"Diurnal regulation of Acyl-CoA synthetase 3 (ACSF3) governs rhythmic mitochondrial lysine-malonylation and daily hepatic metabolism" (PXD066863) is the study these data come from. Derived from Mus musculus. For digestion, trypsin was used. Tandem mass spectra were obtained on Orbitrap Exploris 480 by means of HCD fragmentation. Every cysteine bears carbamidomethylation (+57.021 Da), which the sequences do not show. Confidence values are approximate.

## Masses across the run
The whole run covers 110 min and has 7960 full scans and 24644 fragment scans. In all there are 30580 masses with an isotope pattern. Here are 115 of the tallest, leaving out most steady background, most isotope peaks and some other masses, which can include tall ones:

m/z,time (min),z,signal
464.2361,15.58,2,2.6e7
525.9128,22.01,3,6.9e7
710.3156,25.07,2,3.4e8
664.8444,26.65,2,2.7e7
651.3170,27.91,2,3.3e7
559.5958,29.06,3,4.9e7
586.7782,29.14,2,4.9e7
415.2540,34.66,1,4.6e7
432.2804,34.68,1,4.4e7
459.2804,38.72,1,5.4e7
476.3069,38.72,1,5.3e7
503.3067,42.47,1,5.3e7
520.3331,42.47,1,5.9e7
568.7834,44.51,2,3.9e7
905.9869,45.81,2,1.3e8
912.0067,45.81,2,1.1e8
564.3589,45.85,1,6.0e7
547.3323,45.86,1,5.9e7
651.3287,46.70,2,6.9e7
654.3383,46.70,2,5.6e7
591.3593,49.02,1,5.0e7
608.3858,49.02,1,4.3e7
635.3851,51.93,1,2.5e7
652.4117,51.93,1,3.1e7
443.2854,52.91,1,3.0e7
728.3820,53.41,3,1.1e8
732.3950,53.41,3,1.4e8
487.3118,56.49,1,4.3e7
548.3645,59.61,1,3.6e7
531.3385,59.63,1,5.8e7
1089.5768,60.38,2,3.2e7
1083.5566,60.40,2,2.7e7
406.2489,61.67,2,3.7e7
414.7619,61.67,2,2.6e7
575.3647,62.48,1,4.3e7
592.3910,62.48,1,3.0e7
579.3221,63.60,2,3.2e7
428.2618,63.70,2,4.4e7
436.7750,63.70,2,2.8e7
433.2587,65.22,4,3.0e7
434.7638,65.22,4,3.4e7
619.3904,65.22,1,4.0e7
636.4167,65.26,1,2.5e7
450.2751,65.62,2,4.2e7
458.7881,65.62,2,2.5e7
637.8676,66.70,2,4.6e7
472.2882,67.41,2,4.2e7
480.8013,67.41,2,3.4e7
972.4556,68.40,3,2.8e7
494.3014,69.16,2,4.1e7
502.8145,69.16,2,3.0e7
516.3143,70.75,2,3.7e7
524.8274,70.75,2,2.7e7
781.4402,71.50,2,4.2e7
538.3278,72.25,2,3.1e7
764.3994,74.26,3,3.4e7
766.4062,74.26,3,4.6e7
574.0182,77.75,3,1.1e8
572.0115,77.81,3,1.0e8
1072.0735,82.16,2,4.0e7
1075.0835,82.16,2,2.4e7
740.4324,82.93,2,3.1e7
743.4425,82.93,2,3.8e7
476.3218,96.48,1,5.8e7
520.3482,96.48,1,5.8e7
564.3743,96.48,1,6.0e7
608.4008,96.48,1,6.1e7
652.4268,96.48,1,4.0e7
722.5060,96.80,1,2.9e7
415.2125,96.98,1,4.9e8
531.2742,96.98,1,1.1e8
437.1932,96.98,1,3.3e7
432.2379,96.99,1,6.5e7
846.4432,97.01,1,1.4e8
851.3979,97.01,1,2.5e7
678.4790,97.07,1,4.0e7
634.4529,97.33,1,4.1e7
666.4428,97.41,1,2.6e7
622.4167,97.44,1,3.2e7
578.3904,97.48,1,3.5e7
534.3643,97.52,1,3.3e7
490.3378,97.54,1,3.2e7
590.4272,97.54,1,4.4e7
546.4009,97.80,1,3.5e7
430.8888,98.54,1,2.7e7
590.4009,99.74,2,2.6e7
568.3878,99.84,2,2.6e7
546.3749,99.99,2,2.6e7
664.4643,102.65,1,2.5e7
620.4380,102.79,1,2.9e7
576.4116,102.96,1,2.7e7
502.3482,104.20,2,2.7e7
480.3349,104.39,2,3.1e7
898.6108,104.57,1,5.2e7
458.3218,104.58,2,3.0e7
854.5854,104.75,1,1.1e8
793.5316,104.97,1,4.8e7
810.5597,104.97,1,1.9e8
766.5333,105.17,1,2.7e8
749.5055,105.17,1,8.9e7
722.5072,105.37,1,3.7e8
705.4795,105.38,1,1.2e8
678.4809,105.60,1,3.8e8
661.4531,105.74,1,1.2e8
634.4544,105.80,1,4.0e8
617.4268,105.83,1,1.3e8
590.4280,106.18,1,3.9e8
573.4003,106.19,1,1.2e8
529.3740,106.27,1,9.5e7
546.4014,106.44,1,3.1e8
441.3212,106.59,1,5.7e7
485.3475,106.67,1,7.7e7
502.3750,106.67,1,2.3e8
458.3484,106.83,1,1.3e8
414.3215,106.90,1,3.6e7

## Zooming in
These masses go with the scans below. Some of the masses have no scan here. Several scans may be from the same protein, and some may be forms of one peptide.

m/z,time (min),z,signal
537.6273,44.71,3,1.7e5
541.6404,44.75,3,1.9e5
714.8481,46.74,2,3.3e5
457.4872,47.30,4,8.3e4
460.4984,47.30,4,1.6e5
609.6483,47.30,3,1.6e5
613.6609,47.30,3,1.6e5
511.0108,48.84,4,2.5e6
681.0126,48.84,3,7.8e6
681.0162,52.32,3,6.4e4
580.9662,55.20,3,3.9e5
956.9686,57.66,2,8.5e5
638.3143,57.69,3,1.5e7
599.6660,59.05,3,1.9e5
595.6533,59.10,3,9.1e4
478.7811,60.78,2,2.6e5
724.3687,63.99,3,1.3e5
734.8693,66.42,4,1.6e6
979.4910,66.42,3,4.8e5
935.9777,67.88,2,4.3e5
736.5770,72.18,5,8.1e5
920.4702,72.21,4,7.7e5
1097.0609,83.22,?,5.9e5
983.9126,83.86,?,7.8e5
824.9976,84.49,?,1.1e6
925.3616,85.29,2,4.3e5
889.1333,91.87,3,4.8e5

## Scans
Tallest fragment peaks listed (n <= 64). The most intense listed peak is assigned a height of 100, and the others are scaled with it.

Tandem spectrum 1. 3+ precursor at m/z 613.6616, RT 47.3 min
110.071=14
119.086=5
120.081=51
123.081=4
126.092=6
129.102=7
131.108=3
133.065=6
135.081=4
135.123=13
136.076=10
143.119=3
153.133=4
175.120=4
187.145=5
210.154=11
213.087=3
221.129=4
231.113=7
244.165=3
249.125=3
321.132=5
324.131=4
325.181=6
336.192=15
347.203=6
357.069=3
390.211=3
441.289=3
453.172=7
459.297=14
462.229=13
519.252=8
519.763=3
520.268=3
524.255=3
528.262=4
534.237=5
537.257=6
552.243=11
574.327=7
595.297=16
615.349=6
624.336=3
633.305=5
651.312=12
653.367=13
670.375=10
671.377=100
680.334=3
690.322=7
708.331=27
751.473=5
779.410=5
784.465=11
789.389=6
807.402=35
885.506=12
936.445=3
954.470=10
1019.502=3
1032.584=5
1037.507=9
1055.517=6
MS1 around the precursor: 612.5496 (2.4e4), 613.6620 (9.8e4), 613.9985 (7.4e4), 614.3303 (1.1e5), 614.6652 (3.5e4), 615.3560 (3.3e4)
Matched peaks: {"Imm-H": 110.071, "Imm-F": 120.081, "y1-H2O": 135.123, "y1": 153.133, "y2": 210.154, "int. PD": 213.087, "int. FT-CO": 221.129, "int. FT-H2O": 231.113, "int. FT": 249.125, "b3": 324.131, "y3": 325.181, "y6^2+": 336.192, "int. PDK[Label:13C(6)]": 347.203, "y4-H2O": 441.289, "b4": 453.172, "y4": 459.297, "int. PDK[Label:13C(6)]D": 462.229, "b10-H2O^2+": 519.252, "b10^2+": 528.262, "b5-H2O": 534.237, "b5": 552.243, "y5": 574.327, "b6-H2O": 633.305, "b6": 651.312, "y6-H2O": 653.367, "y6": 671.377, "a7": 680.334, "b7-H2O": 690.322, "b7": 708.331, "a8": 779.410, "y7": 784.465, "b8-H2O": 789.389, "b8": 807.402, "y8": 885.506, "b9": 954.470, "y9": 1032.584, "b10-H2O": 1037.507, "b10": 1055.517}
Possible peptides:
#1 EGHEVVGVFTIPDK[Label:13C(6)]DGK[Label:13C(6)] (0.99)

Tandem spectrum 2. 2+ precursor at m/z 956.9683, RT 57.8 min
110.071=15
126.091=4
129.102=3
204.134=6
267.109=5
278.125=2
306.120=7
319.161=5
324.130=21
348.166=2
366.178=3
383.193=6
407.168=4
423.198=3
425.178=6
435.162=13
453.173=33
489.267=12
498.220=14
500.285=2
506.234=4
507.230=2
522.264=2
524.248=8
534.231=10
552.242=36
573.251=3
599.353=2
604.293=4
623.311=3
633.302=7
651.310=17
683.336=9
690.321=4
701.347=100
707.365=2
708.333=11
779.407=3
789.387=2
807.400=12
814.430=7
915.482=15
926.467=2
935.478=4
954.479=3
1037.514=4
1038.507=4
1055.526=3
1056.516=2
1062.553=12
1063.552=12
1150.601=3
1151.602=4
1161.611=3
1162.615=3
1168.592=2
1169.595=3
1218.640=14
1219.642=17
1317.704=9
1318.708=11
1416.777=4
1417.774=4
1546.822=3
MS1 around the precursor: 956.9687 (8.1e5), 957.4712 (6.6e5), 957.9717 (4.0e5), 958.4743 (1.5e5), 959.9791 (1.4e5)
Against scan 1, the neutral mass is about 73.96 Da heavier. The peaks in common include scan 1's b3, b4, b5, b6, b7, b8 and b10.
Matched peaks: {"Imm-H": 110.071, "y1-H2O": 129.102, "y2": 204.134, "b3-H2O": 306.120, "y3": 319.161, "b3": 324.130, "int. HEV-H2O": 348.166, "int. HEV": 366.178, "int. GHEV": 423.198, "a4": 425.178, "b4-H2O": 435.162, "b4": 453.173, "a5": 524.248, "b5-H2O": 534.231, "b5": 552.242, "a6": 623.311, "b6-H2O": 633.302, "b6": 651.310, "b7-H2O": 690.321, "b7": 708.333, "a8": 779.407, "b8-H2O": 789.387, "b8": 807.400, "b10-H2O": 1037.514, "b10": 1055.526, "b11": 1168.592, "b11 iso1": 1169.595}
Possible peptides:
#1 EGHEVVGVFTIPDK[Malonyl]DGK (0.99)

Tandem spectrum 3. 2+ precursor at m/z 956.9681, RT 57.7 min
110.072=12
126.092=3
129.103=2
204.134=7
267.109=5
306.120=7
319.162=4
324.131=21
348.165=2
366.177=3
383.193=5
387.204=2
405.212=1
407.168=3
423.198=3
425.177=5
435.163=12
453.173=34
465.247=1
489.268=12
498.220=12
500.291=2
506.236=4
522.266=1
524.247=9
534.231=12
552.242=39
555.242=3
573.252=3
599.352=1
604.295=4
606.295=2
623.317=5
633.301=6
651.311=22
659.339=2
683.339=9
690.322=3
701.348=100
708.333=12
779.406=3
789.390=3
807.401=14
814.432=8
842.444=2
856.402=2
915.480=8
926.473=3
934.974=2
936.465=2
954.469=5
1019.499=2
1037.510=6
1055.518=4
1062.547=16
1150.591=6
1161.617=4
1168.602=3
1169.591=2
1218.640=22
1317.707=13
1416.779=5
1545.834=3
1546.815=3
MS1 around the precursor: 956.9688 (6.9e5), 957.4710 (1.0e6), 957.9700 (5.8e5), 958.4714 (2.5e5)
The same precursor as scan 2 and at about the same time. Shared peaks include that scan's b5, b6, b7, b8, b10, b11, y2 and y3.
Matched peaks: {"Imm-H": 110.072, "y1-H2O": 129.103, "y2": 204.134, "int. HE": 267.109, "b3-H2O": 306.120, "y3": 319.162, "b3": 324.131, "int. HEV-H2O": 348.165, "int. HEV": 366.177, "int. GVFT": 405.212, "int. GHEV": 423.198, "a4": 425.177, "b4-H2O": 435.163, "b4": 453.173, "int. HEVV": 465.247, "a5": 524.247, "b5-H2O": 534.231, "b5": 552.242, "a6": 623.317, "b6-H2O": 633.301, "b6": 651.311, "b7-H2O": 690.322, "b7": 708.333, "a8": 779.406, "b8-H2O": 789.390, "b8": 807.401, "a9": 926.473, "b9-H2O": 936.465, "b9": 954.469, "b10-H2O": 1037.510, "b10": 1055.518, "b11-H2O": 1150.591, "b11": 1168.602}
Possible peptides:
#1 EGHEVVGVFTIPDK[Malonyl]DGK (0.99)

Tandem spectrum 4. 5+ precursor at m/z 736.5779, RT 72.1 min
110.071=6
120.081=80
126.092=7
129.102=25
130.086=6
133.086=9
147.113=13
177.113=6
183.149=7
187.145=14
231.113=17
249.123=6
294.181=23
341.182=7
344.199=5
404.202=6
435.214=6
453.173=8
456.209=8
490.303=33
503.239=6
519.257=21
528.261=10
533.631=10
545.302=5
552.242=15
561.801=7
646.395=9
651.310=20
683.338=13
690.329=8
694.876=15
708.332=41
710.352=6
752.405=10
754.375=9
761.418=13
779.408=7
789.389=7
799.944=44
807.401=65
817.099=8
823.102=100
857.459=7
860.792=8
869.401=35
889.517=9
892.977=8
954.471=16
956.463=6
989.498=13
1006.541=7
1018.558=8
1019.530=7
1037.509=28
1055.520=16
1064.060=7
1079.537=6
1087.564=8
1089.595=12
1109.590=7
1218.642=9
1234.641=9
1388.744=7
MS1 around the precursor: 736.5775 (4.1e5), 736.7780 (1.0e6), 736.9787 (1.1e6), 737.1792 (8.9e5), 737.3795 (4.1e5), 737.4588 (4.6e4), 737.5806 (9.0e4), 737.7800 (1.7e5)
Relative to scan 2, the neutral mass is about 1765.93 Da heavier. Shared peaks include that scan's b4, b5, b6, b7, b8 and b10.
Matched peaks: {"Imm-H": 110.071, "Imm-F": 120.081, "y1-H2O": 129.102, "y1-NH3": 130.086, "y1": 147.113, "int. FT-H2O": 231.113, "int. FT": 249.123, "y2": 294.181, "int. PVF": 344.199, "b8^2+": 404.202, "b4": 453.173, "y4": 490.303, "b10-H2O^2+": 519.257, "b10^2+": 528.261, "y15^3+": 533.631, "y10^2+": 545.302, "b5": 552.242, "y6": 646.395, "b6": 651.310, "y13^2+": 694.876, "b7": 708.332, "y7": 761.418, "a8": 779.408, "b8-H2O": 789.389, "y15^2+": 799.944, "b8": 807.401, "y16^2+": 857.459, "y8": 889.517, "y17^2+": 892.977, "b9": 954.471, "y9": 1018.558, "b10-H2O": 1037.509, "b10": 1055.520, "y10": 1089.595, "y11": 1218.642, "y13": 1388.744}
Possible peptides:
#1 EGHEVVGVFTIPDK[Malonyl]DGKADPLGLEAEKDGVPVFK (0.55)
#2 EGHEVVGVFTIPDKDGK[Malonyl]ADPLGLEAEKDGVPVFK (0.40)
The fragments leave the site open.

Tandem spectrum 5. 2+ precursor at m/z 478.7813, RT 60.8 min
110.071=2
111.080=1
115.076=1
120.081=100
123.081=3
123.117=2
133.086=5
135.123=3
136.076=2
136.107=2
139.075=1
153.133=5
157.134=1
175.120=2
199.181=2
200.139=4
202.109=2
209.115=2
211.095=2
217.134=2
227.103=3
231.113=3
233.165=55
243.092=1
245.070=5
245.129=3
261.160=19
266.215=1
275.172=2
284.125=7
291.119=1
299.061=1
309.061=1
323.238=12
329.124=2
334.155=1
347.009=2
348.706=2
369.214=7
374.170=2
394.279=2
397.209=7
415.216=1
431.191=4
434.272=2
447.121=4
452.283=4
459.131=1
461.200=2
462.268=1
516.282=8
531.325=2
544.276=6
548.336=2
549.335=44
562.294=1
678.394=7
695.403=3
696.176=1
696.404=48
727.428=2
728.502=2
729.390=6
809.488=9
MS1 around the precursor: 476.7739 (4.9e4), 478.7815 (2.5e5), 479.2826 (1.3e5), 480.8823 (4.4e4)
Matched peaks: {"Imm-F": 120.081, "y1-H2O": 135.123, "y1-NH3": 136.107, "y1": 153.133, "int. FP-CO": 217.134, "int. PE": 227.103, "a2": 233.165, "int. FP": 245.129, "b2": 261.160, "y2": 266.215, "y5^2+": 275.172, "int. PEG": 284.125, "y3": 323.238, "y6^2+": 348.706, "int. FPE": 374.170, "int. PEGI": 397.209, "int. FPEG": 431.191, "y4-H2O": 434.272, "y4": 452.283, "y5-H2O": 531.325, "y5": 549.335, "y6-H2O": 678.394, "y6": 696.404, "y7": 809.488}
Possible peptides:
#1 FLFPEGIK[Label:13C(6)] (0.99)

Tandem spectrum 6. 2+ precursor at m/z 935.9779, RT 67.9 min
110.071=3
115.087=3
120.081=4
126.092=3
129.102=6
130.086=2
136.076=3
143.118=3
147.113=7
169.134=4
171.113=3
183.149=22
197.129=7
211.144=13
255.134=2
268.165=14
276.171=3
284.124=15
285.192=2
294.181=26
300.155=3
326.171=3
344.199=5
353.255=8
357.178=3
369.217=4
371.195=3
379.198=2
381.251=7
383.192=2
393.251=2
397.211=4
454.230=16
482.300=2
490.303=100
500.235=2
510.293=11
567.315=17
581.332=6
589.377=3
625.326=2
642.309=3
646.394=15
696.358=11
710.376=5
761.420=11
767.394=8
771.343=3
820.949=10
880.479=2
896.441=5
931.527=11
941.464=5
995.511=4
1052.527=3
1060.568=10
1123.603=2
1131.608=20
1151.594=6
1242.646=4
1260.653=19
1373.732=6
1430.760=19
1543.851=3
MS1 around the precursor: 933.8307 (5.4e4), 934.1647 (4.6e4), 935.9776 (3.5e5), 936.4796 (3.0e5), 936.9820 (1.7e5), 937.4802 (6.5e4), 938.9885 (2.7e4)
Matched peaks: {"Imm-F": 120.081, "y1-H2O": 129.102, "y1-NH3": 130.086, "int. LG-CO": 143.118, "y1": 147.113, "int. VP-CO": 169.134, "int. LG": 171.113, "int. PL-CO": 183.149, "int. VP": 197.129, "int. PL": 211.144, "int. PLG": 268.165, "y2-H2O": 276.171, "b3": 284.124, "y2": 294.181, "int. GLE": 300.155, "int. DPL": 326.171, "int. PVF": 344.199, "a4": 369.217, "int. GLEA": 371.195, "b4-H2O": 379.198, "int. PLGL": 381.251, "int. DPLG": 383.192, "y3": 393.251, "b4": 397.211, "b5": 454.230, "y4": 490.303, "int. PLGLE": 510.293, "b6": 567.315, "int. PLGLEA": 581.332, "y5": 589.377, "y6": 646.394, "b7": 696.358, "y7": 761.420, "b8": 767.394, "b9": 896.441}
Possible peptides:
#1 ADPLGLEAEK[Malonyl]DGVPVFK (0.99)

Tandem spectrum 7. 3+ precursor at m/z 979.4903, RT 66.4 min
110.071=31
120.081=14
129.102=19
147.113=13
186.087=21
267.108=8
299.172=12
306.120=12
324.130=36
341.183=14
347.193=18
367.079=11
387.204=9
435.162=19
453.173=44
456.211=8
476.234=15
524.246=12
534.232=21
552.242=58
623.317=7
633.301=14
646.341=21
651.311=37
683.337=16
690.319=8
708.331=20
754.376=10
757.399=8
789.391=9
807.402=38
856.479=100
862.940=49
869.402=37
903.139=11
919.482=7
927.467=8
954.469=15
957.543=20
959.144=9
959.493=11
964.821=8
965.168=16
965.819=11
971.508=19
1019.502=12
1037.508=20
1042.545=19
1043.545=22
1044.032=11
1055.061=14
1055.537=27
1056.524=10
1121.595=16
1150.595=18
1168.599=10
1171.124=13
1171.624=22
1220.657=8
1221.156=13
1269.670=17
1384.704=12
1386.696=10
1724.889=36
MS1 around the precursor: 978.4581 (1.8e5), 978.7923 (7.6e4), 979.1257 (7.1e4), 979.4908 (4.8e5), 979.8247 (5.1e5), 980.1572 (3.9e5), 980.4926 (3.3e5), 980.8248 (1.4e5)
Compared with scan 2, the neutral mass is about 1023.53 Da heavier. The peaks in common include scan 2's b3, b4, b5, b6, b7, b8 and b11.
Matched peaks: {"Imm-H": 110.071, "Imm-F": 120.081, "y1-H2O": 129.102, "y1": 147.113, "int. HE": 267.108, "b3-H2O": 306.120, "b3": 324.130, "int. PDK": 341.183, "y3": 347.193, "b4-H2O": 435.162, "b4": 453.173, "int. PDKD": 456.211, "y4": 476.234, "a5": 524.246, "b5-H2O": 534.232, "b5": 552.242, "a6": 623.317, "b6-H2O": 633.301, "y6": 646.341, "b6": 651.311, "b7-H2O": 690.319, "b7": 708.331, "b8-H2O": 789.391, "b8": 807.402, "y8": 856.479, "b9": 954.469, "y9": 971.508, "b10-H2O": 1037.508, "y10": 1042.545, "y10 iso1": 1043.545, "y19-H2O^2+": 1056.524, "b11-H2O": 1150.595, "b11": 1168.599}
Possible peptides:
#1 EGHEVVGVFTIPDKDGK[Malonyl]ADPLGLEAEK (0.60)
#2 EGHEVVGVFTIPDK[Malonyl]DGKADPLGLEAEK (0.40)
The fragments leave the site open.

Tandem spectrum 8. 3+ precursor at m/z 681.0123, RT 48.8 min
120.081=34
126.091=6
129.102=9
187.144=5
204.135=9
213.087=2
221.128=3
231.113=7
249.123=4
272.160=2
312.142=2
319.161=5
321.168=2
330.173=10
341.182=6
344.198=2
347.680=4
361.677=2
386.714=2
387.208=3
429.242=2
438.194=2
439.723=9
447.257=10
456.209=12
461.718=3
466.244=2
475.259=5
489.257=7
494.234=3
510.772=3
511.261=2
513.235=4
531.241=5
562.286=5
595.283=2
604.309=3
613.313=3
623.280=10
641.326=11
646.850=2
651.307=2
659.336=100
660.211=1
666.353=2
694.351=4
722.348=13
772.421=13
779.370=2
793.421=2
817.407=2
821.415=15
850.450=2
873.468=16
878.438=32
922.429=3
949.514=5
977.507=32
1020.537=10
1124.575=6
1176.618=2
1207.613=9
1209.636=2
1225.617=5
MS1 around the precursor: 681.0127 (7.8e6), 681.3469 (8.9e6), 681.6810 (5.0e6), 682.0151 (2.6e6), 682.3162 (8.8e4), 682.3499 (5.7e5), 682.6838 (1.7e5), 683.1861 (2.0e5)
Matched peaks: {"Imm-F": 120.081, "y1-H2O": 129.102, "y2": 204.135, "int. PD": 213.087, "int. FT-CO": 221.128, "int. FT-H2O": 231.113, "int. FT": 249.123, "y3": 319.161, "y6-H2O^2+": 321.168, "y6^2+": 330.173, "int. PDK": 341.182, "y7^2+": 386.714, "y4-H2O": 429.242, "y4": 447.257, "int. PDKD": 456.209, "b8^2+": 461.718, "y9^2+": 510.772, "y5": 562.286, "y6-H2O": 641.326, "y6": 659.336, "y7": 772.421, "y8": 873.468, "b8": 922.429, "y9": 1020.537, "y11": 1176.618}
Possible peptides:
#1 K[Malonyl]EGHEVVGVFTIPDKDGK (0.99)

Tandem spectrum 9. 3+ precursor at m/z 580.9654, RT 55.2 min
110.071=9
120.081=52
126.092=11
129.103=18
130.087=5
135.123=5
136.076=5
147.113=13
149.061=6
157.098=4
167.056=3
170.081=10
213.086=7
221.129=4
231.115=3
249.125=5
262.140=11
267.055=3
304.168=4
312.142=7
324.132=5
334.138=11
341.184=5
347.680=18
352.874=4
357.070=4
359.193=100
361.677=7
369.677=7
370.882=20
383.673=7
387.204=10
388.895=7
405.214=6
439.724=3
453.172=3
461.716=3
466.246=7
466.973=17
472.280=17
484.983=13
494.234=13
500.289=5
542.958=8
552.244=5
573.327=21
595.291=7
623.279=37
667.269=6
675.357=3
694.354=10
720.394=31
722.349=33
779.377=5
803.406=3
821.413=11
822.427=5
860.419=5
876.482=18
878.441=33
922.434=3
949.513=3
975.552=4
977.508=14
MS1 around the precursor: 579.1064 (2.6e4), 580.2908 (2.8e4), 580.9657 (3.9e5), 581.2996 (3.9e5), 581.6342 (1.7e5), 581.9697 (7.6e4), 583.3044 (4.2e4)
Relative to scan 8, the neutral mass is about 300.14 Da lighter. Recurring here: scan 8's b8 and b8^2+. Moved by the same mass: that scan's y4 to 147.113 (y1 here), y5 to 262.140 (y2 here), y6 to 359.193 (y3 here), y7 to 472.280 (y4 here), y8 to 573.327 (y5 here).
Matched peaks: {"Imm-H": 110.071, "Imm-F": 120.081, "y1-H2O": 129.103, "y1-NH3": 130.087, "y1": 147.113, "int. VG": 157.098, "int. PD": 213.086, "int. FT-CO": 221.129, "int. FT-H2O": 231.115, "int. FT": 249.125, "y2": 262.140, "int. GVF": 304.168, "int. EGH": 324.132, "b5^2+": 334.138, "y3-H2O": 341.184, "y3": 359.193, "b6^2+": 383.673, "int. GVFT": 405.214, "int. EGHE": 453.172, "b8^2+": 461.716, "y4": 472.280, "y5": 573.327, "b5": 667.269, "y6": 720.394, "y8": 876.482, "b8": 922.434, "y9": 975.552}
Possible peptides:
#1 K[Malonyl]EGHEVVGVFTIPDK (0.99)

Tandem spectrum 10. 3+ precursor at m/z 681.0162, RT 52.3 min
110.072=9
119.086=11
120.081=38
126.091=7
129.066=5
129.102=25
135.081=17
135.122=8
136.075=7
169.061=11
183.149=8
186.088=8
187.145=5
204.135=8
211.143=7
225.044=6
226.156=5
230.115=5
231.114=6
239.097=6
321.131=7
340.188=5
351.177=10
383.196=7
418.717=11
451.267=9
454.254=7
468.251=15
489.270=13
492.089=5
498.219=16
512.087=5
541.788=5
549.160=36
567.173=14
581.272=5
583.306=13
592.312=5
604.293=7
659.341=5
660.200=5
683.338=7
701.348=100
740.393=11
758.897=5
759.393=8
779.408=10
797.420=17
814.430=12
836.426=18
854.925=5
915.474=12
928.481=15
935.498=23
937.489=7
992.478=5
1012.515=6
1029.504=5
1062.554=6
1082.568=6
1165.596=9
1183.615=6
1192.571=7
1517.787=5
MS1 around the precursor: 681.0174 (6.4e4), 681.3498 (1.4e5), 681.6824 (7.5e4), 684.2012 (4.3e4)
Against scan 2, the neutral mass is about 128.10 Da heavier. Recurring here: scan 2's y2. Shifted by that mass: that scan's b4 to 581.272 (b5 here), b6 to 779.408 (b7 here), b7 to 836.426 (b8 here), b8 to 935.498 (b9 here), b10 to 1183.615 (b11 here).
Matched peaks: {"Imm-H": 110.072, "Imm-F": 120.081, "y1-H2O": 129.102, "y2": 204.135, "b8^2+": 418.717, "b9^2+": 468.251, "b10^2+": 541.788, "b5": 581.272, "b11-H2O^2+": 583.306, "b11^2+": 592.312, "b7": 779.408, "b8": 836.426, "y15-H2O^2+": 854.925, "b9": 935.498, "b10": 1082.568, "b11-H2O": 1165.596, "b11": 1183.615}
Possible peptides:
#1 KEGHEVVGVFTIPDK[Malonyl]DGK (0.90)

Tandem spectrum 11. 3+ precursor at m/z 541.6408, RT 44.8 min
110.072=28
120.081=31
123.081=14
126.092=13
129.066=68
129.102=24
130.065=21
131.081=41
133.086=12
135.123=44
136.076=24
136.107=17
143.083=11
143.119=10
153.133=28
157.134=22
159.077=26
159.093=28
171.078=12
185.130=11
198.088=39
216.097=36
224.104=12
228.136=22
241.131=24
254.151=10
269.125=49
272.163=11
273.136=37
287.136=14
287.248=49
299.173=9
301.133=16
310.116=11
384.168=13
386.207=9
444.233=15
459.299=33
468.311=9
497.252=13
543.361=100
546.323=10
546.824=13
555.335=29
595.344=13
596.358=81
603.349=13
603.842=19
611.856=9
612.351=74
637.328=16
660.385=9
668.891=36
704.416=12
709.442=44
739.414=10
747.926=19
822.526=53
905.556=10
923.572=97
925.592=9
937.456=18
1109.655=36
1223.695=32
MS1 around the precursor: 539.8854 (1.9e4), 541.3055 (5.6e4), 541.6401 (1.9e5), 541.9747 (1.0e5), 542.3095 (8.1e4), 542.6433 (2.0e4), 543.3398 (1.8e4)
Matched peaks: {"Imm-H": 110.072, "b2": 129.066, "int. AS-CO": 131.081, "y1-H2O": 135.123, "y1-NH3": 136.107, "y1": 153.133, "int. AI-CO": 157.134, "int. AS": 159.077, "Imm-W": 159.093, "int. AI": 185.130, "b3-H2O": 198.088, "b3": 216.097, "int. IN": 228.136, "int. SAI-H2O": 254.151, "b4-H2O": 269.125, "int. SAI": 272.163, "int. NW-CO": 273.136, "b4": 287.136, "y2": 287.248, "int. AIN": 299.173, "int. NW": 301.133, "int. HGD": 310.116, "int. SAIN": 386.207, "int. HGDK[Label:13C(6)]": 444.233, "y4": 459.299, "y9-H2O^2+": 546.323, "y9-H2O^2+ iso1": 546.824, "y9^2+": 555.335, "y5": 596.358, "y10-H2O^2+": 603.349, "y10-NH3^2+": 603.842, "y10^2+": 612.351, "y11-NH3^2+": 660.385, "y11^2+": 668.891, "y12^2+": 704.416, "y6": 709.442, "y13-NH3^2+": 739.414, "y13^2+": 747.926, "y7": 822.526, "y8-H2O": 905.556, "y8": 923.572, "y9": 1109.655, "y10": 1223.695}
Possible peptides:
#1 GASAINWTLIHGDK[Label:13C(6)]K[Label:13C(6)] (0.99)

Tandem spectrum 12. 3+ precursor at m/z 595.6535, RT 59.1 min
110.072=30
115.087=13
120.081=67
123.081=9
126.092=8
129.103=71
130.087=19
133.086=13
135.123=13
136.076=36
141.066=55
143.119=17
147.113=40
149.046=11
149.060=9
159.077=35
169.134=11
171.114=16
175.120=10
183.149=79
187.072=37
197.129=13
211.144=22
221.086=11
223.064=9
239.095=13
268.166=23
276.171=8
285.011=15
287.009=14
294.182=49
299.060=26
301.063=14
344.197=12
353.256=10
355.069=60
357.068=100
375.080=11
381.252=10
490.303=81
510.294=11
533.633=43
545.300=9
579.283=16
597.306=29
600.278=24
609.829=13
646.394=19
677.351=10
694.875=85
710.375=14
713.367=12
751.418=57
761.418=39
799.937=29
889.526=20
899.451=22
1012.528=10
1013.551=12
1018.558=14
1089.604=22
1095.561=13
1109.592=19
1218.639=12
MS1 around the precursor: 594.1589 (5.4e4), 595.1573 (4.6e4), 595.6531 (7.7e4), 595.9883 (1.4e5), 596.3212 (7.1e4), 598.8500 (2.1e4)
Compared with scan 6, the neutral mass is about 86.00 Da lighter. Shared peaks include scan 6's y1, y2, y4, y6 and y7.
Matched peaks: {"Imm-F": 120.081, "y1-H2O": 129.103, "y1-NH3": 130.087, "y1": 147.113, "a2": 159.077, "b2": 187.072, "y3^2+": 197.129, "int. PLG": 268.166, "y2-H2O": 276.171, "y2": 294.182, "int. PVF": 344.197, "int. PLGL": 381.252, "y4": 490.303, "int. PLGLE": 510.294, "y15^3+": 533.633, "y10^2+": 545.300, "y11^2+": 609.829, "y6": 646.394, "y13^2+": 694.875, "y14^2+": 751.418, "y7": 761.418, "y15^2+": 799.937, "y9": 1018.558, "y10": 1089.604, "y11": 1218.639}
Possible peptides:
#1 ADPLGLEAEKDGVPVFK (0.99)

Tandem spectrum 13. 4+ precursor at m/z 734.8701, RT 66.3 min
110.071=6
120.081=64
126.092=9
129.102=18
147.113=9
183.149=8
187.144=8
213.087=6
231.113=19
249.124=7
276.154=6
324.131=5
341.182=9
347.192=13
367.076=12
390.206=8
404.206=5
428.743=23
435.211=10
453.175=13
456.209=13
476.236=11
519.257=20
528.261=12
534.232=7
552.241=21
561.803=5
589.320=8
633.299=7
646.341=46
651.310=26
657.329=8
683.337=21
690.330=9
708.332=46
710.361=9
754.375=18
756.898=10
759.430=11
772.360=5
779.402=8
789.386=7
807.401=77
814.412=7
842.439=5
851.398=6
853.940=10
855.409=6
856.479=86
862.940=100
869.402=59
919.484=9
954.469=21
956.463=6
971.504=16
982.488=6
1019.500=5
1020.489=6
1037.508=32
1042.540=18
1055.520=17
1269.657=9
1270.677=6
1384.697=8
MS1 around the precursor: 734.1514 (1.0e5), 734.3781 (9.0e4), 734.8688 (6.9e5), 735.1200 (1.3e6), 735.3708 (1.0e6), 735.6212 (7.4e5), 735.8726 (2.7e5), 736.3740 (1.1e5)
Relative to scan 2, this peptide measures about 1023.53 Da heavier. The peaks in common include scan 2's b3, b4, b5, b6, b7, b8 and b10.
Matched peaks: {"Imm-H": 110.071, "Imm-F": 120.081, "y1-H2O": 129.102, "y1": 147.113, "int. PD": 213.087, "int. FT-H2O": 231.113, "int. FT": 249.124, "y2": 276.154, "b3": 324.131, "int. PDK": 341.182, "y3": 347.192, "b8^2+": 404.206, "y8^2+": 428.743, "b4": 453.175, "int. PDKD": 456.209, "y4": 476.236, "b10-H2O^2+": 519.257, "b10^2+": 528.261, "b5-H2O": 534.232, "b5": 552.241, "y5": 589.320, "b6-H2O": 633.299, "y6": 646.341, "b6": 651.310, "y12^2+": 657.329, "b7-H2O": 690.330, "b7": 708.332, "y7": 759.430, "a8": 779.402, "b8-H2O": 789.386, "b8": 807.401, "y8": 856.479, "b9": 954.469, "y9": 971.504, "b10-H2O": 1037.508, "y10": 1042.540, "b10": 1055.520}
Possible peptides:
#1 EGHEVVGVFTIPDKDGK[Malonyl]ADPLGLEAEK (0.65)
#2 EGHEVVGVFTIPDK[Malonyl]DGKADPLGLEAEK (0.35)
The fragments leave the site open.

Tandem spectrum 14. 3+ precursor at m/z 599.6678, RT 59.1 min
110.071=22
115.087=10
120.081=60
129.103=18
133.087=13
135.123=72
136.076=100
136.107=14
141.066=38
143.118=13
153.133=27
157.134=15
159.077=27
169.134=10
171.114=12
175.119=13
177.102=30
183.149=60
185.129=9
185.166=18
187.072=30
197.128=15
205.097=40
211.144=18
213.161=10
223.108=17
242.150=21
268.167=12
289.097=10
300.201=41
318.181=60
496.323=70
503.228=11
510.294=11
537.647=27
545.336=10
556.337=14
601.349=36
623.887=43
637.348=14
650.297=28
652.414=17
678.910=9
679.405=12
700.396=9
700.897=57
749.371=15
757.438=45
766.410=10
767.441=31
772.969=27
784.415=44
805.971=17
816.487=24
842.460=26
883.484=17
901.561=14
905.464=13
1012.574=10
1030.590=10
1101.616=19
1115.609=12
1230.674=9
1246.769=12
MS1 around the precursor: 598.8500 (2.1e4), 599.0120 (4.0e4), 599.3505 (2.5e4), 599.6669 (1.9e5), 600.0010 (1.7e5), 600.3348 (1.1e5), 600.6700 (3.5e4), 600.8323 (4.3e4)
Compared with scan 12, this peptide measures about 12.04 Da heavier. Shared peaks include that scan's b2. Moved by the same mass, divided by the ion's charge: that scan's y9 to 1030.590, y11 to 1230.674, y13^2+ to 700.897, y14^2+ to 757.438, y15^2+ to 805.971.
Matched peaks: {"Imm-F": 120.081, "y1-H2O": 135.123, "y1-NH3": 136.107, "y1": 153.133, "a2": 159.077, "b2": 187.072, "int. PLG": 268.167, "y2": 300.201, "y4": 496.323, "int. PLGLE": 510.294, "y15^3+": 537.647, "y6": 652.414, "y13^2+": 700.897, "y14^2+": 757.438, "y7": 767.441, "y15^2+": 805.971, "y8": 901.561, "y9": 1030.590, "y11": 1230.674}
Possible peptides:
#1 ADPLGLEAEK[Label:13C(6)]DGVPVFK[Label:13C(6)] (0.99)

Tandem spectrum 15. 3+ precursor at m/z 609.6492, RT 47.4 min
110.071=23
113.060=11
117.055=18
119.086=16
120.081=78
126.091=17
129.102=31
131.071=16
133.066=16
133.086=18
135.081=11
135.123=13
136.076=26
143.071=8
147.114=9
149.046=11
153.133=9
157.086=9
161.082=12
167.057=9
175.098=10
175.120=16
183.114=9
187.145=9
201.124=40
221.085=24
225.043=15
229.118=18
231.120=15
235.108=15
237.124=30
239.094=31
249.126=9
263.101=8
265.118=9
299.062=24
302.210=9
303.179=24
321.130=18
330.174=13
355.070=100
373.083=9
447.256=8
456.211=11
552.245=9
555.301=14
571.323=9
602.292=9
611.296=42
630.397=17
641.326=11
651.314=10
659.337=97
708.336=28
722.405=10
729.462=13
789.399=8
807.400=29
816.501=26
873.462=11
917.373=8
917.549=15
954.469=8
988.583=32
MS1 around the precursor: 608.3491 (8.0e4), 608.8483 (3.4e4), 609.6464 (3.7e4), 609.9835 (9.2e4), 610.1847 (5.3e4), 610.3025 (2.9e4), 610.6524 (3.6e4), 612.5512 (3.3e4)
Against scan 1, this peptide measures about 12.04 Da lighter. Recurring here: that scan's b5, b6, b7, b8 and b9. Shifted by that mass, divided by the ion's charge: that scan's y4 to 447.256, y6 to 659.337, y6^2+ to 330.174, y8 to 873.462.
Matched peaks: {"Imm-H": 110.071, "Imm-F": 120.081, "y1-H2O": 129.102, "y1": 147.114, "y6^2+": 330.174, "y4": 447.256, "int. PDKD": 456.211, "b5": 552.245, "y6-H2O": 641.326, "b6": 651.314, "y6": 659.337, "b7": 708.336, "b8-H2O": 789.399, "b8": 807.400, "y8": 873.462, "b9": 954.469}
Possible peptides:
#1 EGHEVVGVFTIPDKDGK (0.99)
Probably co-isolated: EVATSVQLTLR/2 at m/z 608.85, with y1 175.120, b2 229.118, y5 630.397, y6 729.462, y7 816.501, y8 917.549, y9 988.583

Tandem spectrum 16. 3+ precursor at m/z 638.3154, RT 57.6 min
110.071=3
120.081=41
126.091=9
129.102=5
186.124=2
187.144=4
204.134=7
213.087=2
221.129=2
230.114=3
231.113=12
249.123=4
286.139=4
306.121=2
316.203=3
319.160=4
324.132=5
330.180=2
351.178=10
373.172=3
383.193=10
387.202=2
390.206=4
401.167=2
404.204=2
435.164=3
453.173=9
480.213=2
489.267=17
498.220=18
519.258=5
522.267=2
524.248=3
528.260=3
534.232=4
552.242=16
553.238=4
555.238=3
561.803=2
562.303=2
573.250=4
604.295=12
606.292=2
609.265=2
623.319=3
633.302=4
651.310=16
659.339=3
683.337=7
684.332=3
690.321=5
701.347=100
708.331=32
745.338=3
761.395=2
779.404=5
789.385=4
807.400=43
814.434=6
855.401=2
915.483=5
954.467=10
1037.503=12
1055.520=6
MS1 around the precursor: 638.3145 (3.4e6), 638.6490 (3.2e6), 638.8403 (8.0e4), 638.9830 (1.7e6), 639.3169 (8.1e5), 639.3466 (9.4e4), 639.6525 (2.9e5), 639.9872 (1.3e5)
The same neutral mass as scan 2, in a different charge state and at about the same time. Recurring here: scan 2's b4, b5, b6, b7, b8, b10, y2 and y3.
Matched peaks: {"Imm-H": 110.071, "Imm-F": 120.081, "y1-H2O": 129.102, "y2-H2O": 186.124, "y2": 204.134, "int. PD": 213.087, "int. FT-CO": 221.129, "int. FT-H2O": 231.113, "int. FT": 249.123, "b3-H2O": 306.121, "y3": 319.160, "b3": 324.132, "y6^2+": 373.172, "b8^2+": 404.204, "b4-H2O": 435.164, "b4": 453.173, "b10-H2O^2+": 519.258, "a5": 524.248, "b10^2+": 528.260, "b5-H2O": 534.232, "b5": 552.242, "a6": 623.319, "b6-H2O": 633.302, "b6": 651.310, "b7-H2O": 690.321, "b7": 708.331, "y6": 745.338, "a8": 779.404, "b8-H2O": 789.385, "b8": 807.400, "b15^2+": 855.401, "b9": 954.467, "b10-H2O": 1037.503, "b10": 1055.520}
Possible peptides:
#1 EGHEVVGVFTIPDK[Malonyl]DGK (0.99)

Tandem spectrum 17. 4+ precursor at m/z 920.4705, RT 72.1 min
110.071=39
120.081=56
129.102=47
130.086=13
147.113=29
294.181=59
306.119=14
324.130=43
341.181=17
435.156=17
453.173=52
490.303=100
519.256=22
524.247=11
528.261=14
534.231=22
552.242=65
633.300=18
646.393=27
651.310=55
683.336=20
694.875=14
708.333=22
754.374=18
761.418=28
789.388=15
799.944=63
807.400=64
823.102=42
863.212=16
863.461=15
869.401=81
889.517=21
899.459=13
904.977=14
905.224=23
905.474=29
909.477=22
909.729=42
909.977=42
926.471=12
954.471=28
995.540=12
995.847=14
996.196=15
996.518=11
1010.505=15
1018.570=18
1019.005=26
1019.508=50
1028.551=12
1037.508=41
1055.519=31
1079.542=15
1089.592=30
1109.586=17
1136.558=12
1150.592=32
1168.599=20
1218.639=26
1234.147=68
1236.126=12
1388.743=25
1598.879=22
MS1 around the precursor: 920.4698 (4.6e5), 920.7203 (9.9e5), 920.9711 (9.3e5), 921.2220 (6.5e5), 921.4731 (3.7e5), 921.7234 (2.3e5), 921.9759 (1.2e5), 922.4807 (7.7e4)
Against scan 16, the neutral mass is about 1765.93 Da heavier. Recurring here: that scan's b4, b5, b6, b7, b8, b9, b10 and b10^2+.
Matched peaks: {"Imm-H": 110.071, "Imm-F": 120.081, "y1-H2O": 129.102, "y1-NH3": 130.086, "y1": 147.113, "y2": 294.181, "b3-H2O": 306.119, "b3": 324.130, "int. PDK": 341.181, "b4": 453.173, "y4": 490.303, "b10-H2O^2+": 519.256, "a5": 524.247, "b10^2+": 528.261, "b5-H2O": 534.231, "b5": 552.242, "b6-H2O": 633.300, "y6": 646.393, "b6": 651.310, "y13^2+": 694.875, "b7": 708.333, "y7": 761.418, "b8-H2O": 789.388, "y15^2+": 799.944, "b8": 807.400, "y8": 889.517, "a9": 926.471, "b9": 954.471, "b10-H2O": 1037.508, "b10": 1055.519, "y10": 1089.592, "b11-H2O": 1150.592, "b11": 1168.599, "y11": 1218.639, "y13": 1388.743, "y15": 1598.879}
Possible peptides:
#1 EGHEVVGVFTIPDKDGK[Malonyl]ADPLGLEAEKDGVPVFK (0.65)
#2 EGHEVVGVFTIPDK[Malonyl]DGKADPLGLEAEKDGVPVFK (0.35)
The fragments leave the site open.

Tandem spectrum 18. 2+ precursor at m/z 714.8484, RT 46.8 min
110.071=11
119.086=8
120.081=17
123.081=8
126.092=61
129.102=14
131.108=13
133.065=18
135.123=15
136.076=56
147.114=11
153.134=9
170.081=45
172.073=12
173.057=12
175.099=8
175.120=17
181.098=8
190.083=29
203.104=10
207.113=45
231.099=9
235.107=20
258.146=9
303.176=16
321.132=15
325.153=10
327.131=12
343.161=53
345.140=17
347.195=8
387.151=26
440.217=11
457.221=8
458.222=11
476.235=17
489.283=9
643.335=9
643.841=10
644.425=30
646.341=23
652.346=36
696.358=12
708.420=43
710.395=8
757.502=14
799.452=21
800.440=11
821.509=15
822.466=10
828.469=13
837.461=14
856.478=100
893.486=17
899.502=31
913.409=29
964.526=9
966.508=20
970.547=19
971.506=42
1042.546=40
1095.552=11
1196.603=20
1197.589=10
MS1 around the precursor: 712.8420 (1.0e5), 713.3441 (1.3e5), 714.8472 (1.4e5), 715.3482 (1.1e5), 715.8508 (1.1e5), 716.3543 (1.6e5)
Matched peaks: {"y1-H2O": 129.102, "y1": 147.114, "b2": 173.057, "y2-H2O": 258.146, "int. GK[Malonyl]A": 343.161, "y3": 347.195, "b3": 387.151, "y4-H2O": 458.222, "y4": 476.235, "y6": 646.341, "y8": 856.478, "y9": 971.506, "y10": 1042.546}
Possible peptides:
#1 DGK[Malonyl]ADPLGLEAEK (0.99)

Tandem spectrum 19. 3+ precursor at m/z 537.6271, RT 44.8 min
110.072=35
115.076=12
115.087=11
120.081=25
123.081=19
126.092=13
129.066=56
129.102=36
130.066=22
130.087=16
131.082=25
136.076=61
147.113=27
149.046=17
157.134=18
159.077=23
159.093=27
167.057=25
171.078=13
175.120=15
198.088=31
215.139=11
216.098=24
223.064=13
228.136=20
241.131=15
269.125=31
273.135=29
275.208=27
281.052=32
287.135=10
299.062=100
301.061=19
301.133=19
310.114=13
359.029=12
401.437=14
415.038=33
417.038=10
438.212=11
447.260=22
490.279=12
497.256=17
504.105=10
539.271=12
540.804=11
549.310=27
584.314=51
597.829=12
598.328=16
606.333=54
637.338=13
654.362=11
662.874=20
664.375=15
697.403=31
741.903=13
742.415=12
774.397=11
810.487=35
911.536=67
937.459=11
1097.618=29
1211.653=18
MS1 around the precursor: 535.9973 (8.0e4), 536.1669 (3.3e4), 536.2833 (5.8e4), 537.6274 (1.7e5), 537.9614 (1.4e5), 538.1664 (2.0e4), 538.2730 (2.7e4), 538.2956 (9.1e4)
Against scan 11, this peptide measures about 12.04 Da lighter. The peaks in common include scan 11's b2, b3 and b4. Shifted by that mass: scan 11's y2 to 275.208, y4 to 447.260, y5 to 584.314, y6 to 697.403, y7 to 810.487.
Matched peaks: {"Imm-H": 110.072, "b2": 129.066, "y1-H2O": 129.102, "y1-NH3": 130.087, "int. AS-CO": 131.082, "y1": 147.113, "int. AS": 159.077, "Imm-W": 159.093, "b3-H2O": 198.088, "int. TL": 215.139, "b3": 216.098, "int. IN": 228.136, "b4-H2O": 269.125, "int. NW-CO": 273.135, "y2": 275.208, "b4": 287.135, "int. NW": 301.133, "int. HGD": 310.114, "int. HGDK": 438.212, "y4": 447.260, "y9-NH3^2+": 540.804, "y9^2+": 549.310, "y5": 584.314, "y10^2+": 606.333, "y11-NH3^2+": 654.362, "y11^2+": 662.874, "y6": 697.403, "y13^2+": 741.903, "y7": 810.487, "y8": 911.536, "y9": 1097.618, "y10": 1211.653}
Possible peptides:
#1 GASAINWTLIHGDKK (0.99)

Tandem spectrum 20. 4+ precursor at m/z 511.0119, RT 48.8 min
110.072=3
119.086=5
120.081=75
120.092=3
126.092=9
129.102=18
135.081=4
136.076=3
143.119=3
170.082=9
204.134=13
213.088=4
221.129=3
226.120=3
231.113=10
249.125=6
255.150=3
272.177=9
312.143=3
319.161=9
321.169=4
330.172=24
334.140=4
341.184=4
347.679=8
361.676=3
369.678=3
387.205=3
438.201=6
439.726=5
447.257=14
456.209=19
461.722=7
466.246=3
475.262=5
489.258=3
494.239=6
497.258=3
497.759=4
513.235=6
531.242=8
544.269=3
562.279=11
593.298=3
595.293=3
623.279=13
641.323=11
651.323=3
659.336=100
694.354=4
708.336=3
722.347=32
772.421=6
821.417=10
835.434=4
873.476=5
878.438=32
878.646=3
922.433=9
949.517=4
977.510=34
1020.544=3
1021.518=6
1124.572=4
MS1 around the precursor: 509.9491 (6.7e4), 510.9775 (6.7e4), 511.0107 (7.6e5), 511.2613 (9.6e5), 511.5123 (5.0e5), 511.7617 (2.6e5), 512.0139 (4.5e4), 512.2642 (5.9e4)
Same neutral mass as scan 8, at another charge and at about the same time. The peaks in common include that scan's y3, y4, y5, y6, y6^2+, y7, y8 and y9.
Matched peaks: {"Imm-H": 110.072, "Imm-F": 120.081, "y1-H2O": 129.102, "y2": 204.134, "int. PD": 213.088, "int. FT-CO": 221.129, "int. FT-H2O": 231.113, "int. FT": 249.125, "y3": 319.161, "y6-H2O^2+": 321.169, "y6^2+": 330.172, "b5^2+": 334.140, "int. PDK": 341.184, "y4": 447.257, "int. PDKD": 456.209, "b8^2+": 461.722, "int. PDKDG": 513.235, "y5-H2O": 544.269, "y5": 562.279, "y6-H2O": 641.323, "y6": 659.336, "y7": 772.421, "y8": 873.476, "b8": 922.433, "y9": 1020.544}
Possible peptides:
#1 K[Malonyl]EGHEVVGVFTIPDKDGK (0.99)

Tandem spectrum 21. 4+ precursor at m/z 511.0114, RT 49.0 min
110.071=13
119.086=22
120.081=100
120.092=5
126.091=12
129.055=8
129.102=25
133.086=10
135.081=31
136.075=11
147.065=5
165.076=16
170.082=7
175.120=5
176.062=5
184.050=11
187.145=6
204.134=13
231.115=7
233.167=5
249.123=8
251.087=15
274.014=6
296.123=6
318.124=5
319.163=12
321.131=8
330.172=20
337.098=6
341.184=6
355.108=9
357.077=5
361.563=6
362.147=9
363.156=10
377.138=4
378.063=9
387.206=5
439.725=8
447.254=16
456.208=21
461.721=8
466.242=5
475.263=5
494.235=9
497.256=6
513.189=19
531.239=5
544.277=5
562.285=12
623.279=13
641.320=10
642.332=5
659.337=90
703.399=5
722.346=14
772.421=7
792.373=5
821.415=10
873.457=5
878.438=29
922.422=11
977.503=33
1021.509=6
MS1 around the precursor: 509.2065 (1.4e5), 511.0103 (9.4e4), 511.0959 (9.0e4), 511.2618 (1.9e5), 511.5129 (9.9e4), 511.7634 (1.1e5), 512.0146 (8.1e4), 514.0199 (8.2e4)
The same neutral mass as scan 8, in a different charge state and at about the same time. The peaks in common include scan 8's y2, y3, y4, y5, y6, y6^2+, y7 and y8.
Matched peaks: {"Imm-H": 110.071, "Imm-F": 120.081, "y1-H2O": 129.102, "y2": 204.134, "y3": 319.163, "y6^2+": 330.172, "int. PDK": 341.184, "y4": 447.254, "int. PDKD": 456.208, "b8^2+": 461.721, "y5-H2O": 544.277, "y5": 562.285, "y6-H2O": 641.320, "y6": 659.337, "y7": 772.421, "y8": 873.457, "b8": 922.422, "b9": 1021.509}
Possible peptides:
#1 K[Malonyl]EGHEVVGVFTIPDKDGK (0.99)

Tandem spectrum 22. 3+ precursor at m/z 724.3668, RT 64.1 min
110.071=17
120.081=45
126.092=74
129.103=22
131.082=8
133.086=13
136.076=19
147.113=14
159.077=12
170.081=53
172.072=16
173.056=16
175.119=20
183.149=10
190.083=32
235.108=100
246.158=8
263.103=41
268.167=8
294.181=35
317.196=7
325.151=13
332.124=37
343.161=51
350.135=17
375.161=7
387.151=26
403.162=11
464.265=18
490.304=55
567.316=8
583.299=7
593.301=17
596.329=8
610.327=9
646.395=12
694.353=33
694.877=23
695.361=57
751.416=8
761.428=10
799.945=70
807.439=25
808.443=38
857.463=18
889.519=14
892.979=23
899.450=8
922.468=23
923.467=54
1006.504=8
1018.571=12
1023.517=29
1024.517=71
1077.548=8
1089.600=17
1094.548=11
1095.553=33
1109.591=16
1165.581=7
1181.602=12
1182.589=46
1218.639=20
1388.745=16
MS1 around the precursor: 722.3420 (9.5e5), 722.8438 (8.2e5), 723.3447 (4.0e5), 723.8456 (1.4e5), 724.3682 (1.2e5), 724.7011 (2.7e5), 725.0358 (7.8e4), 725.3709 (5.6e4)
Compared with scan 6, the neutral mass is about 300.14 Da heavier. Recurring here: scan 6's y1, y2, y4, y6 and y7. Moved by the same mass: that scan's y5 to 889.519 (y8 here).
Matched peaks: {"Imm-F": 120.081, "y1-H2O": 129.103, "y1": 147.113, "b2": 173.056, "int. PLG": 268.167, "y2": 294.181, "int. GK[Malonyl]A": 343.161, "b3": 387.151, "y4": 490.304, "y6": 646.395, "y13^2+": 694.877, "y14^2+": 751.416, "y7": 761.428, "y15^2+": 799.945, "y16^2+": 857.463, "y8": 889.519, "y17^2+": 892.979, "y9": 1018.571, "y10": 1089.600, "y11": 1218.639, "y13": 1388.745}
Possible peptides:
#1 DGK[Malonyl]ADPLGLEAEKDGVPVFK (0.99)

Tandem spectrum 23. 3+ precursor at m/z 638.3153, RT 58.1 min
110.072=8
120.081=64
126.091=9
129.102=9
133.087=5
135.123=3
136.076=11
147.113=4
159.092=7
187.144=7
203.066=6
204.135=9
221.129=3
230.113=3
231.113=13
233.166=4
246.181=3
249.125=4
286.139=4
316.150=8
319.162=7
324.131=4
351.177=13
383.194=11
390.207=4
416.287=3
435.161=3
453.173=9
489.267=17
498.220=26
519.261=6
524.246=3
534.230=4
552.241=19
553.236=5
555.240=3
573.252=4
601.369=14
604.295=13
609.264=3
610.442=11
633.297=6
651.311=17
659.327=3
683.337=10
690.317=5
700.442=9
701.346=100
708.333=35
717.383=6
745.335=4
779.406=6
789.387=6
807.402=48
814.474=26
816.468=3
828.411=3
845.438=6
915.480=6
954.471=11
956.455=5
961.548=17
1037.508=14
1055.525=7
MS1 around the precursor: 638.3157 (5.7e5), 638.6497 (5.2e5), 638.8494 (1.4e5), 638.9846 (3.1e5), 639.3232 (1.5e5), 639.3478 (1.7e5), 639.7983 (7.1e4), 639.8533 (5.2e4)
Same precursor as scan 16. The peaks in common include that scan's b6, b7, b8, b9, b10, y2, y3 and y6.
Matched peaks: {"Imm-H": 110.072, "Imm-F": 120.081, "y1-H2O": 129.102, "y1": 147.113, "y2": 204.135, "int. FT-CO": 221.129, "int. FT-H2O": 231.113, "int. FT": 249.125, "y3": 319.162, "b3": 324.131, "b4-H2O": 435.161, "b4": 453.173, "b10-H2O^2+": 519.261, "a5": 524.246, "b5-H2O": 534.230, "b5": 552.241, "b6-H2O": 633.297, "b6": 651.311, "b7-H2O": 690.317, "b7": 708.333, "y6": 745.335, "a8": 779.406, "b8-H2O": 789.387, "b8": 807.402, "b9": 954.471, "b10-H2O": 1037.508, "b10": 1055.525}
Possible peptides:
#1 EGHEVVGVFTIPDK[Malonyl]DGK (0.99)

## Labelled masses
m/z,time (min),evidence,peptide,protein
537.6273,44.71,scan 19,GASAINWTLIHGDKK,Aldh1l1
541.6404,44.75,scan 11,GASAINWTLIHGDK[Label:13C(6)]K[Label:13C(6)],Aldh1l1
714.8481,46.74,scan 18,DGK[Malonyl]ADPLGLEAEK,Aldh1l1
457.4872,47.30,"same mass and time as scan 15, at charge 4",EGHEVVGVFTIPDKDGK,Aldh1l1
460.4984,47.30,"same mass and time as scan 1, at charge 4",EGHEVVGVFTIPDK[Label:13C(6)]DGK[Label:13C(6)],Aldh1l1
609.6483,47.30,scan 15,EGHEVVGVFTIPDKDGK,Aldh1l1
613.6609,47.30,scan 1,EGHEVVGVFTIPDK[Label:13C(6)]DGK[Label:13C(6)],Aldh1l1
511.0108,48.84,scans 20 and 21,K[Malonyl]EGHEVVGVFTIPDKDGK,Aldh1l1
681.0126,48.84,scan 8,K[Malonyl]EGHEVVGVFTIPDKDGK,Aldh1l1
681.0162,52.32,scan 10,KEGHEVVGVFTIPDK[Malonyl]DGK,Aldh1l1
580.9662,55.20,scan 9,K[Malonyl]EGHEVVGVFTIPDK,Aldh1l1
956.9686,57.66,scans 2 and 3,EGHEVVGVFTIPDK[Malonyl]DGK,Aldh1l1
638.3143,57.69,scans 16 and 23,EGHEVVGVFTIPDK[Malonyl]DGK,Aldh1l1
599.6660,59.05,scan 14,ADPLGLEAEK[Label:13C(6)]DGVPVFK[Label:13C(6)],Aldh1l1
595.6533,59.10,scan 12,ADPLGLEAEKDGVPVFK,Aldh1l1
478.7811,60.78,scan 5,FLFPEGIK[Label:13C(6)],Aldh1l1 (or a close relative)
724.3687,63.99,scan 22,DGK[Malonyl]ADPLGLEAEKDGVPVFK,Aldh1l1
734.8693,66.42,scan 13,EGHEVVGVFTIPDKDGK[Malonyl]ADPLGLEAEK (site uncertain),Aldh1l1
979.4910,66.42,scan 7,EGHEVVGVFTIPDKDGK[Malonyl]ADPLGLEAEK (site uncertain),Aldh1l1
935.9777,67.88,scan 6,ADPLGLEAEK[Malonyl]DGVPVFK,Aldh1l1
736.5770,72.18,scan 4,EGHEVVGVFTIPDK[Malonyl]DGKADPLGLEAEKDGVPVFK (site uncertain),Aldh1l1
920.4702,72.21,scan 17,EGHEVVGVFTIPDKDGK[Malonyl]ADPLGLEAEKDGVPVFK (site uncertain),Aldh1l1
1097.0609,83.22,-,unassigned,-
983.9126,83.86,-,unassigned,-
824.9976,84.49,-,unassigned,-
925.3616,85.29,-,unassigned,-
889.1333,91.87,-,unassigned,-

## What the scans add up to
- Scans 1, 2, 3, 4, 5, 6, 7, 8, 9, 10, 11, 12, 13, 14, 15, 16, 17, 18, 19, 20, 21, 22 and 23: 10 peptides of Cytosolic 10-formyltetrahydrofolate dehydrogenase (Aldh1l1, Q8R0Y6). These scans cover residues 21-55, 115-129 and 167-174 of its 902 residues. 1 of the peptides could also come from a close relative.